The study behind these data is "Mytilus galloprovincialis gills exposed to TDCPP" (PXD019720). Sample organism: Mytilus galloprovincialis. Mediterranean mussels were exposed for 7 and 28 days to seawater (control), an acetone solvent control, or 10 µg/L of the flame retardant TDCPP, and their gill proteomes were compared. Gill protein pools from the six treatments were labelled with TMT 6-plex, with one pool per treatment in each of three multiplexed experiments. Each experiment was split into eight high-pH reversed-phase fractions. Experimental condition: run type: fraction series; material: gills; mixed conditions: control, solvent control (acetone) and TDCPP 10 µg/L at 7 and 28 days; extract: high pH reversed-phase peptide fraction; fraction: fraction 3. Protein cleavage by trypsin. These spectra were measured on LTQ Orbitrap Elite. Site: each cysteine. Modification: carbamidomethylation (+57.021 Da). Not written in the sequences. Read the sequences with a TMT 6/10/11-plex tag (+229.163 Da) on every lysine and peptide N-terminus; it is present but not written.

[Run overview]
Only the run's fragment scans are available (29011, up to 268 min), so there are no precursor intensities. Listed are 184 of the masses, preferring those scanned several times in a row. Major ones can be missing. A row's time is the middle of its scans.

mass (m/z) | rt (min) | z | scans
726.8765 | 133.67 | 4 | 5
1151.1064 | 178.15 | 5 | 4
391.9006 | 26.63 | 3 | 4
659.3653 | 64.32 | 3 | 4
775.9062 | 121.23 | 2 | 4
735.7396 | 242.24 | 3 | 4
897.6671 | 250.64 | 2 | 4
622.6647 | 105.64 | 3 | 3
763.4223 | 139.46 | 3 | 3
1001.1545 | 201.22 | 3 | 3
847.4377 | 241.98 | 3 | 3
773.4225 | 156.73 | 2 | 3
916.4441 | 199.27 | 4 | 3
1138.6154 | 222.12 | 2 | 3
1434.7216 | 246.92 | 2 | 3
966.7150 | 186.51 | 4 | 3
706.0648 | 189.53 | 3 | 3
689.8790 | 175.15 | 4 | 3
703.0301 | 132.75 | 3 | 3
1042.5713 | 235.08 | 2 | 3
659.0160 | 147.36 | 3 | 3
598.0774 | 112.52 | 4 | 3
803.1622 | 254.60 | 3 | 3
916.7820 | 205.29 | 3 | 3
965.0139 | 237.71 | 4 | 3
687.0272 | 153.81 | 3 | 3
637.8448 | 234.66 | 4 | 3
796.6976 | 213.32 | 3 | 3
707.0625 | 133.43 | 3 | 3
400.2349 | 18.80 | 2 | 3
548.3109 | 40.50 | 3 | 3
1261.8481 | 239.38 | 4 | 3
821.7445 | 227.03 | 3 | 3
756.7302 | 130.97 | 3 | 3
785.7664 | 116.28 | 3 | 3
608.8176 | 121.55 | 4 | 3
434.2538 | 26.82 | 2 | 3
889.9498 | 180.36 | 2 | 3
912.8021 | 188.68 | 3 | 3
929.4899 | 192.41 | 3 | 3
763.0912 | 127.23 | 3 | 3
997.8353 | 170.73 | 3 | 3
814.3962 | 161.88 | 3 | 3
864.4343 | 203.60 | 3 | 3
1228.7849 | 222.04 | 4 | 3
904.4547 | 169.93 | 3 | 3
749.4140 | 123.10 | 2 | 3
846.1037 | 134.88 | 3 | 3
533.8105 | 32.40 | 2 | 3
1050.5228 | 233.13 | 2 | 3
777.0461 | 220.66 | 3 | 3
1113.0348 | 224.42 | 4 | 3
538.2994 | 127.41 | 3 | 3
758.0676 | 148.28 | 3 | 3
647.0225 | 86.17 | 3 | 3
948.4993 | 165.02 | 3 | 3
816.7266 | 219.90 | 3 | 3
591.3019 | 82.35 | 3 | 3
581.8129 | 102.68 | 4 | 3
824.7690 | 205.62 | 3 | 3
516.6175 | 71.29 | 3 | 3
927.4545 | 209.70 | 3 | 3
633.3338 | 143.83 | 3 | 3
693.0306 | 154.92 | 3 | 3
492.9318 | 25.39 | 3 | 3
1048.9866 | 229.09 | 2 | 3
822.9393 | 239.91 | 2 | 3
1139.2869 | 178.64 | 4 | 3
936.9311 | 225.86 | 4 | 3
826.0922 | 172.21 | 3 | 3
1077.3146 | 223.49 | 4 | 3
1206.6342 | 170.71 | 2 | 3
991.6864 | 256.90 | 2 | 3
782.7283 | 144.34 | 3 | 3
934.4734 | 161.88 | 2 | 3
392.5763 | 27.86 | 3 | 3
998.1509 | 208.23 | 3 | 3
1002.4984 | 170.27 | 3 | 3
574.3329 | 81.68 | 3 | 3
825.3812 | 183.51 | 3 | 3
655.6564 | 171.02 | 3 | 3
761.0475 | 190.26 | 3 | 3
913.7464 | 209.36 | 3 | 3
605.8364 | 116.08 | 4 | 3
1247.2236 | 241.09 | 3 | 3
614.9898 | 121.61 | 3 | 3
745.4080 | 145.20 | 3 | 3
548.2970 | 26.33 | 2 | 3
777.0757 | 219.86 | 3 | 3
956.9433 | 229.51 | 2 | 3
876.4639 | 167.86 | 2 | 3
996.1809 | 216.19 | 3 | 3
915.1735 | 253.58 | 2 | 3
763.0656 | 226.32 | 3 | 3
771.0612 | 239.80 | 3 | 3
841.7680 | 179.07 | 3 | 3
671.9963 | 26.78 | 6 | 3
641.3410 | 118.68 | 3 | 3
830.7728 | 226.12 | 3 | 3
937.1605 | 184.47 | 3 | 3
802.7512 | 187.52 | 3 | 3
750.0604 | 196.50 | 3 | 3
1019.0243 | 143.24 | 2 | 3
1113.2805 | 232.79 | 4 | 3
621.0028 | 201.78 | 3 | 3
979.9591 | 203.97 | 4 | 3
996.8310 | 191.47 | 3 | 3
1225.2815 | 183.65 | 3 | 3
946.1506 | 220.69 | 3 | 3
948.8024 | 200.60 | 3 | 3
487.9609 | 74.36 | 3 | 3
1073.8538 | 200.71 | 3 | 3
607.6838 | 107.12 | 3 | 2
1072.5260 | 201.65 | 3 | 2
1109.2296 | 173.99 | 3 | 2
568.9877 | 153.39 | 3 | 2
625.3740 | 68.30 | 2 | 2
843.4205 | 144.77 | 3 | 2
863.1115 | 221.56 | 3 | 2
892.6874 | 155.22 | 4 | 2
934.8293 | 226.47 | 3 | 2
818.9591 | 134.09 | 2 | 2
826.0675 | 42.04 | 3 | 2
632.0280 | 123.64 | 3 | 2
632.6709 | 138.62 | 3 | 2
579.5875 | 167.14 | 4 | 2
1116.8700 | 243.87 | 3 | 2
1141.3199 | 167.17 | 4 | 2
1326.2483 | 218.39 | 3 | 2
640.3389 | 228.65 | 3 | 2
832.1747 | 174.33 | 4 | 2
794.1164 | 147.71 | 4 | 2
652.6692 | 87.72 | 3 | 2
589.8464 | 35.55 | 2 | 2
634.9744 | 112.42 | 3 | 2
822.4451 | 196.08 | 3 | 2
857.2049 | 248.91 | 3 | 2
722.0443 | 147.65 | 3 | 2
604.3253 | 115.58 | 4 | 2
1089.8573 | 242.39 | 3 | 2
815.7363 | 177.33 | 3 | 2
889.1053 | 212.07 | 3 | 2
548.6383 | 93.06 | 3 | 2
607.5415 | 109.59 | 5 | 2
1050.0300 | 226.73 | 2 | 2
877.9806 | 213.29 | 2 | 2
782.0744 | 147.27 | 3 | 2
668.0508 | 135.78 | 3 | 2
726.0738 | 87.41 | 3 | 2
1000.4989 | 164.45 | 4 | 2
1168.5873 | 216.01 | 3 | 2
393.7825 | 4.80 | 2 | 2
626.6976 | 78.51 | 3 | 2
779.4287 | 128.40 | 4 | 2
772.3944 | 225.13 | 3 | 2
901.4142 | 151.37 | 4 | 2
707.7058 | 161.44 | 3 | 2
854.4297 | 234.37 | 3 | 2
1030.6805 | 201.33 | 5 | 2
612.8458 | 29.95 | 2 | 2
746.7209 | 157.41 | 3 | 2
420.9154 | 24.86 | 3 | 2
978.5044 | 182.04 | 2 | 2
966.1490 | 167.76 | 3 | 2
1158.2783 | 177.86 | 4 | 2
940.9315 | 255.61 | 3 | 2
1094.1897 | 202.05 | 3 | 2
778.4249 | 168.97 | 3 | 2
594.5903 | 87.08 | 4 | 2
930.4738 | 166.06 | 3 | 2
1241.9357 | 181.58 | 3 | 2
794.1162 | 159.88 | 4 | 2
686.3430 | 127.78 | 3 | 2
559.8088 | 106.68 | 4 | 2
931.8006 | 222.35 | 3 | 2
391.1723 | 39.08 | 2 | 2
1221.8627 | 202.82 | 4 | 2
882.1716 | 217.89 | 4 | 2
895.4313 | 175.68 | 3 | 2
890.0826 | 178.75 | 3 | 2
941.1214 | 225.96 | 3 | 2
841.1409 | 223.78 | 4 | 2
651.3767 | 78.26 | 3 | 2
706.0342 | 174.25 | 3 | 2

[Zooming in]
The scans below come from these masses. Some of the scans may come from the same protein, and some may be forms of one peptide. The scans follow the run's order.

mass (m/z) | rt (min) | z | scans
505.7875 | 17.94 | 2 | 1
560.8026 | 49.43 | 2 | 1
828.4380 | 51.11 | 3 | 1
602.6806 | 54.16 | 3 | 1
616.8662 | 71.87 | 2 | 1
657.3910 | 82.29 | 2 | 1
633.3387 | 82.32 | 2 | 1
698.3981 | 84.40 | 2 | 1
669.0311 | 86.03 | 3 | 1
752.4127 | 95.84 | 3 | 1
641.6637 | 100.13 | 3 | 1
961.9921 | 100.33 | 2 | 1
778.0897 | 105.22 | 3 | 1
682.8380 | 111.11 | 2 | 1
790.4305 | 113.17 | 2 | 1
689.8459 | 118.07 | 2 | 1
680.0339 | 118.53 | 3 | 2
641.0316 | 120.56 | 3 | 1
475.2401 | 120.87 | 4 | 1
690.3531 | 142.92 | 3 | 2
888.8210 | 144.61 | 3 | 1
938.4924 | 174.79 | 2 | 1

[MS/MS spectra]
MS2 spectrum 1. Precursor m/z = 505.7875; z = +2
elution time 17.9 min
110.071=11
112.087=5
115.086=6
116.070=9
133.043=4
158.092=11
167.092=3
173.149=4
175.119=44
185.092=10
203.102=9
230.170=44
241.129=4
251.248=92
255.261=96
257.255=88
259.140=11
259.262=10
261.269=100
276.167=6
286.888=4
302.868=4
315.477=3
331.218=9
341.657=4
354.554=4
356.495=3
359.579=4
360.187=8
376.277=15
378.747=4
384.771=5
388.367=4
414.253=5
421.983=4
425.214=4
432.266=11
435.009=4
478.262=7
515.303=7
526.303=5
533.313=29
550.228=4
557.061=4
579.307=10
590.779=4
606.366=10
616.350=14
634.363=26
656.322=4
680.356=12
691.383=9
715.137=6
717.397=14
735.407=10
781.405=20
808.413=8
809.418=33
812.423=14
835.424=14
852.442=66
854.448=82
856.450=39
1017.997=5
Peak labels:
| m/z | ion |
|---|---|
| 175.119 | y1 +R |
| 276.167 | y2 +T |
| 478.262 | y4 +TT |
| 579.307 | y5 +T |
| 680.356 | y6 +T |
| 331.218 | b1 +T |
| 432.266 | b2 +T |
| 533.313 | b3 +T |
| 634.363 | b4 +T |
| 735.407 | b5 +T |
| 158.092 | y1-NH3 |
| 259.140 | y2-NH3 |
| 360.187 | y3-NH3 |
| 414.253 | b2-H2O |
| 515.303 | b3-H2O |
| 616.350 | b4-H2O |
| 717.397 | b5-H2O |
| 606.366 | a4 |
| 112.087 | immonium R-NH3 |
| 230.170 | whole tag |
Sequences that fit: {"TTTTTTR": "99%"}

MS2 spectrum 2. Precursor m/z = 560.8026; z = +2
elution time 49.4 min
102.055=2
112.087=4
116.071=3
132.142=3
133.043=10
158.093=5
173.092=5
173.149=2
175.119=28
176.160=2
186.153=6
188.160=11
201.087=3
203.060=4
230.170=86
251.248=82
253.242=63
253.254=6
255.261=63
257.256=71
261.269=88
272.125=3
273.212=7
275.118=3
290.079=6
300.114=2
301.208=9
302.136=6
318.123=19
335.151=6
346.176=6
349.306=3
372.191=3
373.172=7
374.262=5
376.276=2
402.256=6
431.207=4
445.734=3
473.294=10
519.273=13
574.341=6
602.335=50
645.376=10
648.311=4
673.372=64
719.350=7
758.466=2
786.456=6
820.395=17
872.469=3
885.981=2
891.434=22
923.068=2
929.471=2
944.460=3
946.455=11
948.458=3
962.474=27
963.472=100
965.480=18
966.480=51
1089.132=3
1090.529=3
Peak labels:
| m/z | ion |
|---|---|
| 175.119 | y1 +R |
| 335.151 | y2 +C |
| 519.273 | y4 +AI |
| 648.311 | y5 +E |
| 719.350 | y6 +A |
| 820.395 | y7 +T |
| 301.208 | b1 +A |
| 402.256 | b2 +T |
| 473.294 | b3 +A |
| 602.335 | b4 +E |
| 673.372 | b5 +A |
| 786.456 | b6 +I |
| 158.093 | y1-NH3 |
| 318.123 | y2-NH3 |
| 431.207 | y3-NH3 |
| 273.212 | a1 |
| 374.262 | a2 |
| 574.341 | a4 |
| 645.376 | a5 |
| 758.466 | a6 |
| 272.125 | internal-AEA |
| 302.136 | internal-TAE |
| 373.172 | internal-TAEA |
| 102.055 | immonium E |
| 112.087 | immonium R-NH3 |
| 133.043 | immonium C(cam) |
| 230.170 | whole tag |
Sequences that fit: {"ATAEAICR": "99%"}

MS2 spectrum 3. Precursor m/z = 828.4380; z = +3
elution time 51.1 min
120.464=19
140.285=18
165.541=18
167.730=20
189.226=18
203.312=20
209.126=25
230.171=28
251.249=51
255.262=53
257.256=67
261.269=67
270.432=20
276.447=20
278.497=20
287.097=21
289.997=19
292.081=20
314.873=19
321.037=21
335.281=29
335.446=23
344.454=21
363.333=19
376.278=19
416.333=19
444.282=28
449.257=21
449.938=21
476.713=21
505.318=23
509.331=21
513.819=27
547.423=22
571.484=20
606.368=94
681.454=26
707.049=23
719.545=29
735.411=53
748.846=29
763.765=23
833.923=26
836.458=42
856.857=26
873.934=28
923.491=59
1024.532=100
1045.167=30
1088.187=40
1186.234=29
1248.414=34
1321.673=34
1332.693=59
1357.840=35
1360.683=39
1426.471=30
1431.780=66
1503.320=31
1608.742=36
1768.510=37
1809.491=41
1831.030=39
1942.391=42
Peak labels:
| m/z | ion |
|---|---|
| 376.278 | y1 +K |
| 505.318 | y2 +E |
| 606.368 | y3 +T |
| 735.411 | y4 +E |
| 836.458 | y5 +T |
| 923.491 | y6 +S |
| 1024.532 | y7 +T |
| 449.257 | b6-NH3^2+ |
| 230.171 | whole tag |
Sequences that fit: {"TRPTQTGTGSGSVTSTETEK": "90%"}

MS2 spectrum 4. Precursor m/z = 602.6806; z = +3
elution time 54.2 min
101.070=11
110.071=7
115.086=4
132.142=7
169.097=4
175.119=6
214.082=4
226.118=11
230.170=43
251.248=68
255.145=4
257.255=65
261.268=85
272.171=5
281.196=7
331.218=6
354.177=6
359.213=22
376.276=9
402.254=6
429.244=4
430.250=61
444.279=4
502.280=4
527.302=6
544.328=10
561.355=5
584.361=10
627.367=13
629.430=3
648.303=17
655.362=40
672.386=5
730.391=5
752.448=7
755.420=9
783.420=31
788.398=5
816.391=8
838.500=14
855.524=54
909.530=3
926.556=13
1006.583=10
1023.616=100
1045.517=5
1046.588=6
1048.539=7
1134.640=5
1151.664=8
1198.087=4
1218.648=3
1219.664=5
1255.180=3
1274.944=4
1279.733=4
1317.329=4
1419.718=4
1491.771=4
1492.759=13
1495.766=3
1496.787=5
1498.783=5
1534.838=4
Peak labels:
| m/z | ion |
|---|---|
| 175.119 | y1 +R |
| 272.171 | y2 +P |
| 629.430 | y3 +K |
| 855.524 | y5 +PE |
| 926.556 | y6 +A |
| 1023.616 | y7 +P |
| 1151.664 | y8 +Q |
| 1279.733 | y9 +Q |
| 359.213 | b1 +E |
| 430.250 | b2 +A |
| 527.302 | b3 +P |
| 655.362 | b4 +Q |
| 783.420 | b5 +Q |
| 255.145 | y2-NH3 |
| 838.500 | y5-NH3 |
| 909.530 | y6-NH3 |
| 1006.583 | y7-NH3 |
| 1134.640 | y8-NH3 |
| 331.218 | a1 |
| 402.254 | a2 |
| 627.367 | a4 |
| 755.420 | a5 |
| 169.097 | internal-AP |
| 226.118 | internal-PQ |
| 354.177 | internal-PQQ |
| 584.361 | internal-PEK |
| 752.448 | internal-PAPEK |
| 101.070 | immonium Q |
| 230.170 | whole tag |
Sequences that fit: {"EAPQQPAPEKPR": "99%"}

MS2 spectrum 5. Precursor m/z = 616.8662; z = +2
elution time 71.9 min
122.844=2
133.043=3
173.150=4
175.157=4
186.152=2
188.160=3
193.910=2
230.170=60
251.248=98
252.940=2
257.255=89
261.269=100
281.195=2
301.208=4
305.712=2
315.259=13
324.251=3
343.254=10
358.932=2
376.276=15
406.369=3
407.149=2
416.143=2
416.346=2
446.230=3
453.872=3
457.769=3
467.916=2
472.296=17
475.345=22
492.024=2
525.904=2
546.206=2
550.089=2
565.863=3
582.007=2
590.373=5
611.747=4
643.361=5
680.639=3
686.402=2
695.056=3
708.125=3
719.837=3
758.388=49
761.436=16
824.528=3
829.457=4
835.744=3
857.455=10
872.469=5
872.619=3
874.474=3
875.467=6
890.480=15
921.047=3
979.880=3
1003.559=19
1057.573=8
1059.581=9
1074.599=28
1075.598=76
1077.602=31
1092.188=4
Peak labels:
| m/z | ion |
|---|---|
| 376.276 | y1 +K |
| 475.345 | y2 +V |
| 590.373 | y3 +D |
| 761.436 | y5 +GN |
| 890.480 | y6 +E |
| 343.254 | b1 +I |
| 472.296 | b2 +E |
| 643.361 | b4 +GN |
| 758.388 | b5 +D |
| 857.455 | b6 +V |
| 686.402 | y4-H2O |
| 872.469 | y6-H2O |
| 315.259 | a1 |
| 829.457 | a6 |
| 416.143 | internal-EGND |
| 230.170 | whole tag |
Sequences that fit: {"IEGNDVK": "95%"}

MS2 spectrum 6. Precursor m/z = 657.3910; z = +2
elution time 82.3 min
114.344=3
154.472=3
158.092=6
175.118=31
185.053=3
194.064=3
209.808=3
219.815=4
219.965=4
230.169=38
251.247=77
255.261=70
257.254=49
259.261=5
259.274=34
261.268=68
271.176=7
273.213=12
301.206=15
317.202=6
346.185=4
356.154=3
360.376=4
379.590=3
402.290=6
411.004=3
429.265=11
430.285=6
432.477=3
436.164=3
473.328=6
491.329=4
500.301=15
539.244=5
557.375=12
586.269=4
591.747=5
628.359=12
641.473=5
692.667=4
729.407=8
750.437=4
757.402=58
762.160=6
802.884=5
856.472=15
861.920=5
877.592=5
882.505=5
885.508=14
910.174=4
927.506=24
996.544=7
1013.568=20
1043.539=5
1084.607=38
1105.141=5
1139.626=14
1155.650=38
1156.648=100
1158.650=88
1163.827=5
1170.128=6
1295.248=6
Peak labels:
| m/z | ion |
|---|---|
| 175.118 | y1 +R |
| 557.375 | y5 |
| 885.508 | y8 +AQE |
| 1013.568 | y9 +Q |
| 301.206 | b1 +A |
| 429.265 | b2 +Q |
| 500.301 | b3 +A |
| 628.359 | b4 +Q |
| 757.402 | b5 +E |
| 856.472 | b6 +V |
| 927.506 | b7 +A |
| 158.092 | y1-NH3 |
| 271.176 | y2-NH3 |
| 996.544 | y9-NH3 |
| 273.213 | a1 |
| 729.407 | a5 |
| 230.169 | whole tag |
Sequences that fit: {"AQAQEVAVLR": "99%"}

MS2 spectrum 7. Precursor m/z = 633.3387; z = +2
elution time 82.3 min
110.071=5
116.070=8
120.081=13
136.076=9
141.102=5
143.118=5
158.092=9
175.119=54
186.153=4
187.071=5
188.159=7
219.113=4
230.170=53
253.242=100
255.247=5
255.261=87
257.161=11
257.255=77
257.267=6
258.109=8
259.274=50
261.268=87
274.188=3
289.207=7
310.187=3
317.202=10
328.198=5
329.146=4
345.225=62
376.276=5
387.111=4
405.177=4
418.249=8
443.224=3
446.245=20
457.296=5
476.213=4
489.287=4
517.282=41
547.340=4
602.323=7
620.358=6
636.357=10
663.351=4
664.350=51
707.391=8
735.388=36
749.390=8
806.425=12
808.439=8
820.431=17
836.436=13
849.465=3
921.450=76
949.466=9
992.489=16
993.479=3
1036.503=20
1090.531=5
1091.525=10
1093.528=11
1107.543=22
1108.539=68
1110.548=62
Peak labels:
| m/z | ion |
|---|---|
| 175.119 | y1 +R |
| 274.188 | y2 +V |
| 345.225 | y3 +A |
| 602.323 | y6 +AAD |
| 749.390 | y7 +F |
| 820.431 | y8 +A |
| 949.466 | y9 +E |
| 317.202 | b1 +S |
| 446.245 | b2 +E |
| 517.282 | b3 +A |
| 664.350 | b4 +F |
| 735.388 | b5 +A |
| 806.425 | b6 +A |
| 921.450 | b7 +D |
| 992.489 | b8 +A |
| 158.092 | y1-NH3 |
| 257.161 | y2-NH3 |
| 328.198 | y3-NH3 |
| 443.224 | y4-NH3 |
| 289.207 | a1 |
| 418.249 | a2 |
| 489.287 | a3 |
| 636.357 | a4 |
| 707.391 | a5 |
| 258.109 | internal-AAD |
| 329.146 | internal-AADA |
| 405.177 | internal-FAAD |
| 120.081 | immonium F |
| 230.170 | whole tag |
Sequences that fit: {"SEAFAADAVR": "99%"}

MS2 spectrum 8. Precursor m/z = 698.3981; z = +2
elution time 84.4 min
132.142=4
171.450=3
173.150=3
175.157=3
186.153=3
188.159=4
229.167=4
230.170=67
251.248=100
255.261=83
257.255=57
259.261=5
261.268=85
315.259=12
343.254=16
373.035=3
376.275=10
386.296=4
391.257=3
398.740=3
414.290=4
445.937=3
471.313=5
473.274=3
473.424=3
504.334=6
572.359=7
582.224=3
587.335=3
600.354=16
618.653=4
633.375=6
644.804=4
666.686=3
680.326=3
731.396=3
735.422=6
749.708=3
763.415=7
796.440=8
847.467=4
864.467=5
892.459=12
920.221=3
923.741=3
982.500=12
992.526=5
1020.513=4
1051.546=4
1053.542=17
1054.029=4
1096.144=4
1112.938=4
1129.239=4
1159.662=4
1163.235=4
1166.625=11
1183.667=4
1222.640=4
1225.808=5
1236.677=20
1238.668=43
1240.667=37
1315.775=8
Peak labels:
| m/z | ion |
|---|---|
| 376.275 | y1 +K |
| 504.334 | y2 +Q |
| 633.375 | y3 +E |
| 796.440 | y4 +Y |
| 982.500 | y6 +GE |
| 1053.542 | y7 +A |
| 343.254 | b1 +L |
| 414.290 | b2 +A |
| 471.313 | b3 +G |
| 600.354 | b4 +E |
| 763.415 | b5 +Y |
| 892.459 | b6 +E |
| 1020.513 | b7 +Q |
| 315.259 | a1 |
| 386.296 | a2 |
| 572.359 | a4 |
| 735.422 | a5 |
| 864.467 | a6 |
| 992.526 | a7 |
| 230.170 | whole tag |
Sequences that fit: {"LAGEYEQK": "99%"}

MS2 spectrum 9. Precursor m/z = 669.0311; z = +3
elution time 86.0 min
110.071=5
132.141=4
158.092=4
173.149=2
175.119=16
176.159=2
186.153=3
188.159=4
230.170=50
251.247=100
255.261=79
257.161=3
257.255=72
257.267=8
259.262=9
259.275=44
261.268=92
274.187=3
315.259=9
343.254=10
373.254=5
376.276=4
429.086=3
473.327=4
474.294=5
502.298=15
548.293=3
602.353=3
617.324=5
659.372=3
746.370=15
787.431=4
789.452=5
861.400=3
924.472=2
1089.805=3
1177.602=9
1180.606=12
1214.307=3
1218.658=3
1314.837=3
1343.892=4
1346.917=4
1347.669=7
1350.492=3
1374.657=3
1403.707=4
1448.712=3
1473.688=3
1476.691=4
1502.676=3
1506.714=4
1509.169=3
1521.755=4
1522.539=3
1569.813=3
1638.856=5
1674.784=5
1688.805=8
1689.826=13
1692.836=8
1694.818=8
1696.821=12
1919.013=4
Peak labels:
| m/z | ion |
|---|---|
| 175.119 | y1 +R |
| 274.187 | y2 +V |
| 373.254 | y3 +V |
| 502.298 | y4 +E |
| 617.324 | y5 +D |
| 746.370 | y6 +E |
| 861.400 | y7 +D |
| 1218.658 | y8 +K |
| 343.254 | b1 +L |
| 474.294 | b2 +M |
| 602.353 | b3 +Q |
| 659.372 | b4 +G |
| 787.431 | b5 +Q |
| 158.092 | y1-NH3 |
| 257.161 | y2-NH3 |
| 315.259 | a1 |
| 230.170 | whole tag |
Sequences that fit: {"LMQGQKDEDEVVR": "90%"}

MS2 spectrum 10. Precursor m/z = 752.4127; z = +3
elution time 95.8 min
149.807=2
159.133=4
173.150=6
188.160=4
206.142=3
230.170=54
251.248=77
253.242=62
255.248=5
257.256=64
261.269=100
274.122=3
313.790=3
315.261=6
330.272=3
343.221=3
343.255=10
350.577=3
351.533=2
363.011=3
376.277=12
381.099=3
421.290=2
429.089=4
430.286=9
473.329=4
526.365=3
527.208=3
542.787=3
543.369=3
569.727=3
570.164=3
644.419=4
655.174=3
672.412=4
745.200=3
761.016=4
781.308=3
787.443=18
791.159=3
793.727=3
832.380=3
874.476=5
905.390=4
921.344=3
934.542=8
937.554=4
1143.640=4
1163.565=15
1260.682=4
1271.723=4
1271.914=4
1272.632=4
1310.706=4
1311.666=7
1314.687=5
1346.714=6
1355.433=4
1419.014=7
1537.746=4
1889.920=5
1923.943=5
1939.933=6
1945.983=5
Peak labels:
| m/z | ion |
|---|---|
| 376.277 | y1 +K |
| 343.255 | b1 +L |
| 430.286 | b2 +S |
| 543.369 | b3 +L |
| 672.412 | b4 +E |
| 787.443 | b5 +D |
| 874.476 | b6 +S |
| 1163.565 | b9 +SSD |
| 315.261 | a1 |
| 644.419 | a4 |
| 230.170 | whole tag |
Sequences that fit: {"LSLEDSSSDTKEEK": "90%"}

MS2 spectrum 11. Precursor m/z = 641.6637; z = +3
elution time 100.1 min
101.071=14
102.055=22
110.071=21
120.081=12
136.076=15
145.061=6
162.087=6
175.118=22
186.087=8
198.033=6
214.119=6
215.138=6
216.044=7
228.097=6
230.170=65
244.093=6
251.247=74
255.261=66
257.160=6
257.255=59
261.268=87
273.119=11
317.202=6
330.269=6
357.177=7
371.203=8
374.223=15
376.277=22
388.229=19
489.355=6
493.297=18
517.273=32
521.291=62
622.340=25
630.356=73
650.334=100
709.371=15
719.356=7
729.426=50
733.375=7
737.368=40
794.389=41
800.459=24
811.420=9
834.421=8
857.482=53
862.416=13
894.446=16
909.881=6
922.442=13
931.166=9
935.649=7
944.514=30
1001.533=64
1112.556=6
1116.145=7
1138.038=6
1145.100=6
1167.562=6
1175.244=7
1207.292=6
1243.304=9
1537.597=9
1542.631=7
Peak labels:
| m/z | ion |
|---|---|
| 175.118 | y1 +R |
| 388.229 | y3 +NV |
| 517.273 | y4 +E |
| 630.356 | y5 +I |
| 729.426 | y6 +V |
| 800.459 | y7 +A |
| 857.482 | y8 +G |
| 944.514 | y9 +S |
| 1001.533 | y10 +G |
| 317.202 | b1 +S |
| 374.223 | b2 +G |
| 521.291 | b3 +F |
| 650.334 | b4 +E |
| 737.368 | b5 +S |
| 794.389 | b6 +G |
| 922.442 | b7 +Q |
| 257.160 | y2-NH3 |
| 371.203 | y3-NH3 |
| 719.356 | b5-H2O |
| 493.297 | a3 |
| 622.340 | a4 |
| 709.371 | a5 |
| 894.446 | a7 |
| 145.061 | internal-SG |
| 186.087 | internal-GQ |
| 214.119 | internal-NV |
| 244.093 | internal-EN |
| 273.119 | internal-SGQ |
| 357.177 | internal-IEN |
| 101.071 | immonium Q |
| 102.055 | immonium E |
| 120.081 | immonium F |
| 230.170 | whole tag |
Sequences that fit: {"SGFESGQGSGAVIENVR": "99%"}

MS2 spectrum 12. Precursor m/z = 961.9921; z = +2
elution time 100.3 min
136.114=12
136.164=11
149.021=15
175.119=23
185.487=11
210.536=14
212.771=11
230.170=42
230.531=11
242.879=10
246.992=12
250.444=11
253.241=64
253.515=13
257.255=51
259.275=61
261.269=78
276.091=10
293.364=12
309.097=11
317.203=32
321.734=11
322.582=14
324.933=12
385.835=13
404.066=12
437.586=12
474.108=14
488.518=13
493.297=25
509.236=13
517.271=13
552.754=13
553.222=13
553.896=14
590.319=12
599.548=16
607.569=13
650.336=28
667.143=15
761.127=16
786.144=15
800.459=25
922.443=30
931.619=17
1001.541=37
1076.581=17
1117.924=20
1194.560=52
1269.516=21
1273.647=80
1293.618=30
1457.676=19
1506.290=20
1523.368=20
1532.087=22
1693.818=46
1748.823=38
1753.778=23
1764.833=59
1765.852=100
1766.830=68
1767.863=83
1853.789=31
Same neutral mass as scan 11, in a different charge state and at about the same time. Recurring here: that scan's b1, b4, b7, y1, y4, y7 and y10.
Peak labels:
| m/z | ion |
|---|---|
| 175.119 | y1 +R |
| 517.271 | y4 +ENV |
| 800.459 | y7 +AVI |
| 1001.541 | y10 +GSG |
| 1273.647 | y13 +SGQ |
| 317.203 | b1 +S |
| 650.336 | b4 +GFE |
| 922.443 | b7 +SGQ |
| 1194.560 | b11 |
| 1293.618 | b12 +V |
| 493.297 | a3 |
| 230.170 | whole tag |
Sequences that fit: {"SGFESGQGSGAVIENVR": "99%"}

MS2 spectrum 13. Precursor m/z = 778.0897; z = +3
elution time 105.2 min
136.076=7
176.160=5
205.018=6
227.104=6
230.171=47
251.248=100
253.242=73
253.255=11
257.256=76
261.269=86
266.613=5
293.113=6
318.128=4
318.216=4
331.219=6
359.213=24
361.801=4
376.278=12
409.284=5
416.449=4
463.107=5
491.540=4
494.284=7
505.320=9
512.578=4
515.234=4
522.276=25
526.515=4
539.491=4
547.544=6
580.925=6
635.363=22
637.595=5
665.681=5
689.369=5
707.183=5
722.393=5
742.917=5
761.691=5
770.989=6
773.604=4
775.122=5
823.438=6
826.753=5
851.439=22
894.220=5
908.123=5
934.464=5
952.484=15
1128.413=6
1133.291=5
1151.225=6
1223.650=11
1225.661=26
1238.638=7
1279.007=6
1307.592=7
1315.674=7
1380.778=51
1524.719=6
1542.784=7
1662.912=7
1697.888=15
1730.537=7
Peak labels:
| m/z | ion |
|---|---|
| 376.278 | y1 +K |
| 505.320 | y2 +E |
| 1380.778 | y7 |
| 1697.888 | y10 +SET |
| 359.213 | b1 +E |
| 522.276 | b2 +Y |
| 635.363 | b3 +I |
| 722.393 | b4 +S |
| 851.439 | b5 +E |
| 952.484 | b6 +T |
| 331.219 | a1 |
| 494.284 | a2 |
| 823.438 | a5 |
| 318.128 | internal-SET |
| 136.076 | immonium Y |
| 230.171 | whole tag |
Sequences that fit: {"EYISETPEEYKEK": "99%"}

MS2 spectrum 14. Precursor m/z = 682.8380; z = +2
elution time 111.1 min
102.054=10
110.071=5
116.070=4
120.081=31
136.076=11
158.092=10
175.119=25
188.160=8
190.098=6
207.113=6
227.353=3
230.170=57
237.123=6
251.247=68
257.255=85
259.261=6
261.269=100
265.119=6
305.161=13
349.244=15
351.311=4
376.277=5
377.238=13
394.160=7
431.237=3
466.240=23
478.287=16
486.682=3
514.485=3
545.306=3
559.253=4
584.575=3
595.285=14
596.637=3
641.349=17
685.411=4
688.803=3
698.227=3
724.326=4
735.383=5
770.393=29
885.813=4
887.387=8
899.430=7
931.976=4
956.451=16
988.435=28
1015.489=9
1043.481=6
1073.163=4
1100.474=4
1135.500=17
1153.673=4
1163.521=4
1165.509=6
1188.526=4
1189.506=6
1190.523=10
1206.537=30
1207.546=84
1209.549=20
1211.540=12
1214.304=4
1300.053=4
Peak labels:
| m/z | ion |
|---|---|
| 175.119 | y1 +R |
| 466.240 | y4 +GSF |
| 595.285 | y5 +E |
| 724.326 | y6 +E |
| 887.387 | y7 +Y |
| 988.435 | y8 +T |
| 377.238 | b1 +F |
| 478.287 | b2 +T |
| 641.349 | b3 +Y |
| 770.393 | b4 +E |
| 899.430 | b5 +E |
| 956.451 | b6 +G |
| 1043.481 | b7 +S |
| 158.092 | y1-NH3 |
| 305.161 | y2-NH3 |
| 349.244 | a1 |
| 1015.489 | a7 |
| 394.160 | internal-TYE |
| 102.054 | immonium E |
| 120.081 | immonium F |
| 136.076 | immonium Y |
| 230.170 | whole tag |
Sequences that fit: {"FTYEEGSFR": "99%"}

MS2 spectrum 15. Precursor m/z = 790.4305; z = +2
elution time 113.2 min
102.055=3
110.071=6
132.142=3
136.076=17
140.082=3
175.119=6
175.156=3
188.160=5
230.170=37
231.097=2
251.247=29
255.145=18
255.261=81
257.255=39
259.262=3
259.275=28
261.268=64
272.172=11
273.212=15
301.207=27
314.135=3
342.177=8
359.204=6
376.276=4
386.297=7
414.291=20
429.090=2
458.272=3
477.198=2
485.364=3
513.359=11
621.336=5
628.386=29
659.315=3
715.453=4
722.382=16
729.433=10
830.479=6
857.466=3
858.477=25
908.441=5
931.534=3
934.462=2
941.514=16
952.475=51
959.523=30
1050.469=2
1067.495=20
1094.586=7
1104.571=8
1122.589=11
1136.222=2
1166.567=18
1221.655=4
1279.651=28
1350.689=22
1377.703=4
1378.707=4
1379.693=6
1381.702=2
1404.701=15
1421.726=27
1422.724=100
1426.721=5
Peak labels:
| m/z | ion |
|---|---|
| 175.119 | y1 +R |
| 272.172 | y2 +P |
| 359.204 | y3 +S |
| 458.272 | y4 +V |
| 621.336 | y5 +Y |
| 722.382 | y6 +T |
| 952.475 | y8 +TE |
| 1067.495 | y9 +D |
| 1166.567 | y10 +V |
| 1279.651 | y11 +L |
| 301.207 | b1 +A |
| 414.291 | b2 +L |
| 513.359 | b3 +V |
| 628.386 | b4 +D |
| 729.433 | b5 +T |
| 858.477 | b6 +E |
| 959.523 | b7 +T |
| 1122.589 | b8 +Y |
| 1221.655 | b9 +V |
| 255.145 | y2-NH3 |
| 342.177 | y3-NH3 |
| 934.462 | y8-H2O |
| 1050.469 | y9-NH3 |
| 941.514 | b7-H2O |
| 1104.571 | b8-H2O |
| 273.212 | a1 |
| 386.297 | a2 |
| 485.364 | a3 |
| 830.479 | a6 |
| 931.534 | a7 |
| 1094.586 | a8 |
| 231.097 | internal-TE |
| 102.055 | immonium E |
| 136.076 | immonium Y |
| 230.170 | whole tag |
Sequences that fit: {"ALVDTETYVSPR": "99%"}

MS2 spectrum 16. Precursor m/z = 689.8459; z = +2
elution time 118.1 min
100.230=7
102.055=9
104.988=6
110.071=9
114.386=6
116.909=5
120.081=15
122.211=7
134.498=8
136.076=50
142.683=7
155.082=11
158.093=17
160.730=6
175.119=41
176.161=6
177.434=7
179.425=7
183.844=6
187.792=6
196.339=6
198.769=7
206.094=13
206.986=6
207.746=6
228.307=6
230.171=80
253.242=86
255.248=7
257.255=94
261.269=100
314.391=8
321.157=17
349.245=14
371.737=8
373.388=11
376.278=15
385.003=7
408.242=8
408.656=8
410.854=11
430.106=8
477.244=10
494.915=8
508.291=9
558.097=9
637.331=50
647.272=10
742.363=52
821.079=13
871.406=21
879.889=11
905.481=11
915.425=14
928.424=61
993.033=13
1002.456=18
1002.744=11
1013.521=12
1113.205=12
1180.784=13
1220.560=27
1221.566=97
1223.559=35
Peak labels:
| m/z | ion |
|---|---|
| 175.119 | y1 +R |
| 508.291 | y4 +GIY |
| 637.331 | y5 +E |
| 915.425 | y7 +YD |
| 1002.456 | y8 +S |
| 742.363 | b4 |
| 871.406 | b5 +E |
| 928.424 | b6 +G |
| 158.093 | y1-NH3 |
| 321.157 | y2-NH3 |
| 349.245 | a1 |
| 102.055 | immonium E |
| 120.081 | immonium F |
| 136.076 | immonium Y |
| 230.171 | whole tag |
Sequences that fit: {"FSYDEGIYR": "99%"}

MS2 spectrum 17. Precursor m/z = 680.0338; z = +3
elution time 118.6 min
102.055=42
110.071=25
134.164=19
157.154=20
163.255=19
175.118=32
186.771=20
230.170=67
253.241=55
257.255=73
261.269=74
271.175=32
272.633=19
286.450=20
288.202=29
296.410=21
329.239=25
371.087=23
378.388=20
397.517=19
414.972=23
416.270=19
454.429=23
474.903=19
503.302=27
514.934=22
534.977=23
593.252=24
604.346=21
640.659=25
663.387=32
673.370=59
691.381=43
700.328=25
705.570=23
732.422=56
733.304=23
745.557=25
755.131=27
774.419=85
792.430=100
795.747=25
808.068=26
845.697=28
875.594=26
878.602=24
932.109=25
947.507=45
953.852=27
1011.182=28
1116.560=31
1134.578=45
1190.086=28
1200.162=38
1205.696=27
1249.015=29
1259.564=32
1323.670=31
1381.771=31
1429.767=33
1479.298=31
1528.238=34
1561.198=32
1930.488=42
Peak labels:
| m/z | ion |
|---|---|
| 175.118 | y1 +R |
| 288.202 | y2 +L |
| 732.422 | y6 |
| 947.507 | y8 +SQ |
| 329.239 | b1 +V |
| 416.270 | b2 +S |
| 503.302 | b3 +S |
| 604.346 | b4 +T |
| 691.381 | b5 +S |
| 792.430 | b6 +T |
| 271.175 | y2-NH3 |
| 1116.560 | y10-NH3 |
| 673.370 | b5-H2O |
| 774.419 | b6-H2O |
| 663.387 | a5 |
| 102.055 | immonium E |
| 230.170 | whole tag |
Sequences that fit: {"VSSTSTLGESQTITELR": "99%"}

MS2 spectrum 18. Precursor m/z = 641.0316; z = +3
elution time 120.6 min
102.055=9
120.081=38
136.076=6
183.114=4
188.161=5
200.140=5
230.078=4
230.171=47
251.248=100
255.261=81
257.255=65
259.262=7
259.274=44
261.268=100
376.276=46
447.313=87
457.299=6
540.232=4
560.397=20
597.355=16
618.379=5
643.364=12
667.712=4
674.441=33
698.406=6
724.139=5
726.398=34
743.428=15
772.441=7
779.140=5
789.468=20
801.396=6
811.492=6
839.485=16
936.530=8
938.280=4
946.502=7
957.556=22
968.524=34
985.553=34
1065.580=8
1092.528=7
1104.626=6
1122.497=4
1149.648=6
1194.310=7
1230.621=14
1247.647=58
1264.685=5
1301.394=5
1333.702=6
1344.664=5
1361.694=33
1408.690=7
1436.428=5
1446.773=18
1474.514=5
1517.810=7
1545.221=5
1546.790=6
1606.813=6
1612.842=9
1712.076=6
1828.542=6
Peak labels:
| m/z | ion |
|---|---|
| 376.276 | y1 +K |
| 447.313 | y2 +A |
| 560.397 | y3 +L |
| 674.441 | y4 +N |
| 789.468 | y5 +D |
| 936.530 | y6 +F |
| 1065.580 | y7 +E |
| 743.428 | b4 |
| 985.553 | b6 +IE |
| 1247.647 | b8 +FD |
| 1361.694 | b9 +N |
| 772.441 | y5-NH3 |
| 597.355 | b3-NH3 |
| 726.398 | b4-NH3 |
| 839.485 | b5-NH3 |
| 968.524 | b6-NH3 |
| 1230.621 | b8-NH3 |
| 1344.664 | b9-NH3 |
| 957.556 | a6 |
| 1333.702 | a9 |
| 230.078 | internal-DN |
| 102.055 | immonium E |
| 120.081 | immonium F |
| 230.171 | whole tag |
Sequences that fit: {"VREEIEFDNLAK": "99%"}

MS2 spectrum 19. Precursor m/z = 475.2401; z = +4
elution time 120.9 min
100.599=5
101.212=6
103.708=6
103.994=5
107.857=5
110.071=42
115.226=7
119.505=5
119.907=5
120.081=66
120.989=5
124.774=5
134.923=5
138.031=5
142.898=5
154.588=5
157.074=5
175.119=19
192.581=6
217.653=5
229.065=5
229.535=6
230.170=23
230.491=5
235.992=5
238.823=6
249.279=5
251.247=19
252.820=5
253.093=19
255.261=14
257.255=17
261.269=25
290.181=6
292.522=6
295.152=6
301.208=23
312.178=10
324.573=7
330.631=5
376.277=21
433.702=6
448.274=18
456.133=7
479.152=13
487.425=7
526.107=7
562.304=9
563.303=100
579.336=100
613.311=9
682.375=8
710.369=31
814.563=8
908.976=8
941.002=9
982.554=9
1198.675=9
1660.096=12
Peak labels:
| m/z | ion |
|---|---|
| 175.119 | y1 +R |
| 312.178 | y2 +H |
| 579.336 | y5 +PGI |
| 301.208 | b1 +A |
| 448.274 | b2 +F |
| 563.303 | b3 +D |
| 710.369 | b4 +F |
| 295.152 | y2-NH3 |
| 562.304 | y5-NH3 |
| 682.375 | a4 |
| 253.093 | internal-DH |
| 110.071 | immonium H |
| 120.081 | immonium F |
| 230.170 | whole tag |
Sequences that fit: {"AFDFIEDHDPGIHR": "99%"}

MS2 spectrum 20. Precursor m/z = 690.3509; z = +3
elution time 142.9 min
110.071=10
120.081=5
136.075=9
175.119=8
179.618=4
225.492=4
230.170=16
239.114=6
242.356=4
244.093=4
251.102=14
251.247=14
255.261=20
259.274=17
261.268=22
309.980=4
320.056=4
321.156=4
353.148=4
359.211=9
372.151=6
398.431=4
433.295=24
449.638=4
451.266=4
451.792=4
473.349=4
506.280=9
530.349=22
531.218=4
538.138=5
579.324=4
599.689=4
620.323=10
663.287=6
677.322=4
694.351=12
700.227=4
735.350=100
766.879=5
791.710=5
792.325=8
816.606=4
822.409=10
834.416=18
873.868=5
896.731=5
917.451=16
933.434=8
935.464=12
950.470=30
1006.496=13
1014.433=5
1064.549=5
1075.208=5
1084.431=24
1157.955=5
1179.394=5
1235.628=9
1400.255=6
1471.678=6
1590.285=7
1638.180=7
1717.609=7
Peak labels:
| m/z | ion |
|---|---|
| 175.119 | y1 +R |
| 451.266 | y3 +LY |
| 579.324 | y4 +Q |
| 694.351 | y5 +D |
| 822.409 | y6 +Q |
| 950.470 | y7 +Q |
| 1235.628 | y10 +TAL |
| 359.211 | b1 +E |
| 506.280 | b2 +F |
| 620.323 | b3 +N |
| 735.350 | b4 +D |
| 834.416 | b5 +V |
| 935.464 | b6 +T |
| 1006.496 | b7 +A |
| 321.156 | y2-NH3 |
| 677.322 | y5-NH3 |
| 933.434 | y7-NH3 |
| 917.451 | b6-H2O |
| 244.093 | internal-QD |
| 372.151 | internal-QQD |
| 120.081 | immonium F |
| 136.075 | immonium Y |
| 230.170 | whole tag |
Sequences that fit: {"EFNDVTALQQDQLYR": "90%"}

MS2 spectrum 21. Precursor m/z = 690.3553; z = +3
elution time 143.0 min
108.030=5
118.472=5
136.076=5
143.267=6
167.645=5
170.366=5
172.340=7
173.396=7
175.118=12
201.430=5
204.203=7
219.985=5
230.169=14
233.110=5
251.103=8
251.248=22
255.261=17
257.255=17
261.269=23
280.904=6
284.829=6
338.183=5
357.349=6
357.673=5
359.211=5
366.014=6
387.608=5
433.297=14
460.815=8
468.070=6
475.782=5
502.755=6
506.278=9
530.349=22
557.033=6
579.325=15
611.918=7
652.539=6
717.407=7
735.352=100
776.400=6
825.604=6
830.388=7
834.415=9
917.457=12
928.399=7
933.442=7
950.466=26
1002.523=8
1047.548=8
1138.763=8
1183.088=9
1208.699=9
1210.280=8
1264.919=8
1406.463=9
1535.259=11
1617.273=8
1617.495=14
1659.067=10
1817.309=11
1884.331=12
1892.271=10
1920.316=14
Same precursor as scan 20 and at about the same time. Recurring here: that scan's b1, b2, b4, b5, y1, y4 and y7.
Peak labels:
| m/z | ion |
|---|---|
| 175.118 | y1 +R |
| 338.183 | y2 +Y |
| 579.325 | y4 +QL |
| 950.466 | y7 +QQD |
| 359.211 | b1 +E |
| 506.278 | b2 +F |
| 735.352 | b4 +ND |
| 834.415 | b5 +V |
| 933.442 | y7-NH3 |
| 917.457 | b6-H2O |
| 136.076 | immonium Y |
| 230.169 | whole tag |
Sequences that fit: {"EFNDVTALQQDQLYR": "99%"}

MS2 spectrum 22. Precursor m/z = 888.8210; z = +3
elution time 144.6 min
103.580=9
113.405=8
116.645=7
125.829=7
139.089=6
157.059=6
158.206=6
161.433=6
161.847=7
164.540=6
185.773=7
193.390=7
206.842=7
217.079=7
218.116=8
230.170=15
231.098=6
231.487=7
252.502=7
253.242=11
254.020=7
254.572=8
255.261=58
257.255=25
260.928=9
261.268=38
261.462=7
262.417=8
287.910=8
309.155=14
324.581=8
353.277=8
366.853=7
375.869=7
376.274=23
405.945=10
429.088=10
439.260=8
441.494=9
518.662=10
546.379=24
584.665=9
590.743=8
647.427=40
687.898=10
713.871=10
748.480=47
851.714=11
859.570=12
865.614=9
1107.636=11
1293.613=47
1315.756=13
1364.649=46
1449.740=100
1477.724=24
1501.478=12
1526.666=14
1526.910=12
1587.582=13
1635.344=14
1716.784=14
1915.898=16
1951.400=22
Peak labels:
| m/z | ion |
|---|---|
| 376.274 | y1 +K |
| 546.379 | y3 +GL |
| 647.427 | y4 +T |
| 748.480 | y5 +T |
| 1293.613 | b8 |
| 1364.649 | b9 +A |
| 1477.724 | b10 +I |
| 1449.740 | a10 |
| 230.170 | whole tag |
Sequences that fit: {"EEREYEVEAIPTQITTGLK": "85%", "other": "15%"}

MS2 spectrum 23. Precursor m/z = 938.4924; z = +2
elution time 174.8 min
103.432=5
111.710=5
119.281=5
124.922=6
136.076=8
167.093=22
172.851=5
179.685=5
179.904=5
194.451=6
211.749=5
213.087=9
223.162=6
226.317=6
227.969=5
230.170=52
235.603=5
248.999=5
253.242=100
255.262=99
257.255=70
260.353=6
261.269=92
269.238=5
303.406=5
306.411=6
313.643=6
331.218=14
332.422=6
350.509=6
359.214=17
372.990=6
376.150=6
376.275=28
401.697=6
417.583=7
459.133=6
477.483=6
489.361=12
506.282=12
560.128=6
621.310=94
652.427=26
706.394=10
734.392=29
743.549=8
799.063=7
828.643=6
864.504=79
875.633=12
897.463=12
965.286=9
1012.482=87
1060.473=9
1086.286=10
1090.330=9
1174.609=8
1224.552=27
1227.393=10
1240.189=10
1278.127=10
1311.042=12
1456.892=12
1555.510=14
Peak labels:
| m/z | ion |
|---|---|
| 376.275 | y1 +K |
| 489.361 | y2 +L |
| 652.427 | y3 +Y |
| 864.504 | y5 +PD |
| 359.214 | b1 +E |
| 506.282 | b2 +F |
| 621.310 | b3 +D |
| 734.392 | b4 +L |
| 897.463 | b5 +Y |
| 1012.482 | b6 +D |
| 1224.552 | b8 +PD |
| 331.218 | a1 |
| 706.394 | a4 |
| 376.150 | internal-YDP |
| 136.076 | immonium Y |
| 230.170 | whole tag |
Sequences that fit: {"EFDLYDPDYLK": "99%"}

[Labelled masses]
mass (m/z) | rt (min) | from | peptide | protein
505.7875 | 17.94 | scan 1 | TTTTTTR | Uncharacterized protein (A0A8B6E647)
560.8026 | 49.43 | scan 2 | ATAEAICR | Calcium-transporting ATPase (A0A8B6G4E0)
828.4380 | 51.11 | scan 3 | TRPTQTGTGSGSVTSTETEK | Uncharacterized protein (A0A8B6E647)
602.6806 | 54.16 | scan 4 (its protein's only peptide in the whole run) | EAPQQPAPEKPR | Splicing factor 3A subunit 2 (A0A8B6GM73) (rests on one peptide)
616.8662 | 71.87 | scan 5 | IEGNDVK | Calcium-transporting ATPase (A0A8B6G4E0)
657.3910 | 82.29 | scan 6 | AQAQEVAVLR | Cilia- and flagella-associated protein 43 (A0A8B6DYY6)
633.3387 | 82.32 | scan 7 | SEAFAADAVR | RIB43A-like with coiled-coils protein 2 (A0A8B6FBZ7)
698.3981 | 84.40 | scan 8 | LAGEYEQK | Cilia- and flagella-associated protein 43 (A0A8B6DYY6)
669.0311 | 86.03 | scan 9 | LMQGQKDEDEVVR | Cilia- and flagella-associated protein 43 (A0A8B6DYY6)
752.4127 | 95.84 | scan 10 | LSLEDSSSDTKEEK | Serine/threonine-protein phosphatase 6 regulatory subunit 3 (A0A8B6H459)
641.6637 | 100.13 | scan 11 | SGFESGQGSGAVIENVR | Uncharacterized protein (A0A8B6E647)
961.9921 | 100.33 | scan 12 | SGFESGQGSGAVIENVR | Uncharacterized protein (A0A8B6E647)
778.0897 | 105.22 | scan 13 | EYISETPEEYKEK | Serine/threonine-protein phosphatase 6 regulatory subunit 3 (A0A8B6H459)
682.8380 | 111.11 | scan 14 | FTYEEGSFR | Uncharacterized protein (A0A8B6E647)
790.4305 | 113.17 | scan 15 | ALVDTETYVSPR | Uncharacterized protein (A0A8B6CEW4)
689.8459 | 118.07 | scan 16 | FSYDEGIYR | Uncharacterized protein (A0A8B6E647)
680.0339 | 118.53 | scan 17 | VSSTSTLGESQTITELR | Uncharacterized protein (A0A8B6E647)
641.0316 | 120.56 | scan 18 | VREEIEFDNLAK | Cilia- and flagella-associated protein 43 (A0A8B6DYY6)
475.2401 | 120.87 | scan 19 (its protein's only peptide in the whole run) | AFDFIEDHDPGIHR | ATP-binding cassette, subfamily G (WHITE), member 2 (A0A8B6DS38) (rests on one peptide)
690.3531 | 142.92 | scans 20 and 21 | EFNDVTALQQDQLYR | Cilia- and flagella-associated protein 43 (A0A8B6DYY6)
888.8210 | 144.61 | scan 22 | EEREYEVEAIPTQITTGLK | Uncharacterized protein (A0A8B6CEW4)
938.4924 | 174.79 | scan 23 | EFDLYDPDYLK | RIB43A-like with coiled-coils protein 2 (A0A8B6FBZ7)

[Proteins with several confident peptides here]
- Scans 1, 3, 11, 12, 14, 16 and 17: 6 peptides of Uncharacterized protein (MGAL_10B054671, A0A8B6E647). These scans cover residues 101-117, 1099-1118, 1208-1214, 1420-1428, 1760-1768 and 1986-2002 of its 2322 residues.
- Scans 2 and 5: 2 peptides of Calcium-transporting ATPase (MGAL_10B034809, A0A8B6G4E0). These scans cover residues 372-378 and 630-637 of its 1020 residues.
- Scans 6, 8, 9, 18, 20 and 21: 5 peptides of Cilia- and flagella-associated protein 43 (MGAL_10B058930, A0A8B6DYY6). These scans cover residues 778-790, 927-938, 1217-1224, 1351-1365 and 1704-1713 of its 1732 residues.
- Scans 7 and 23: 2 peptides of RIB43A-like with coiled-coils protein 2 (MGAL_10B031858, A0A8B6FBZ7). These scans cover residues 63-72 and 110-120 of its 379 residues.
- Scans 10 and 13: 2 peptides of Serine/threonine-protein phosphatase 6 regulatory subunit 3 (MGAL_10B025671, A0A8B6H459). These scans cover residues 472-484 and 926-939 of its 952 residues.
- Scans 15 and 22: 2 peptides of Uncharacterized protein (MGAL_10B029061, A0A8B6CEW4). These scans cover residues 128-139 and 208-226 of its 323 residues.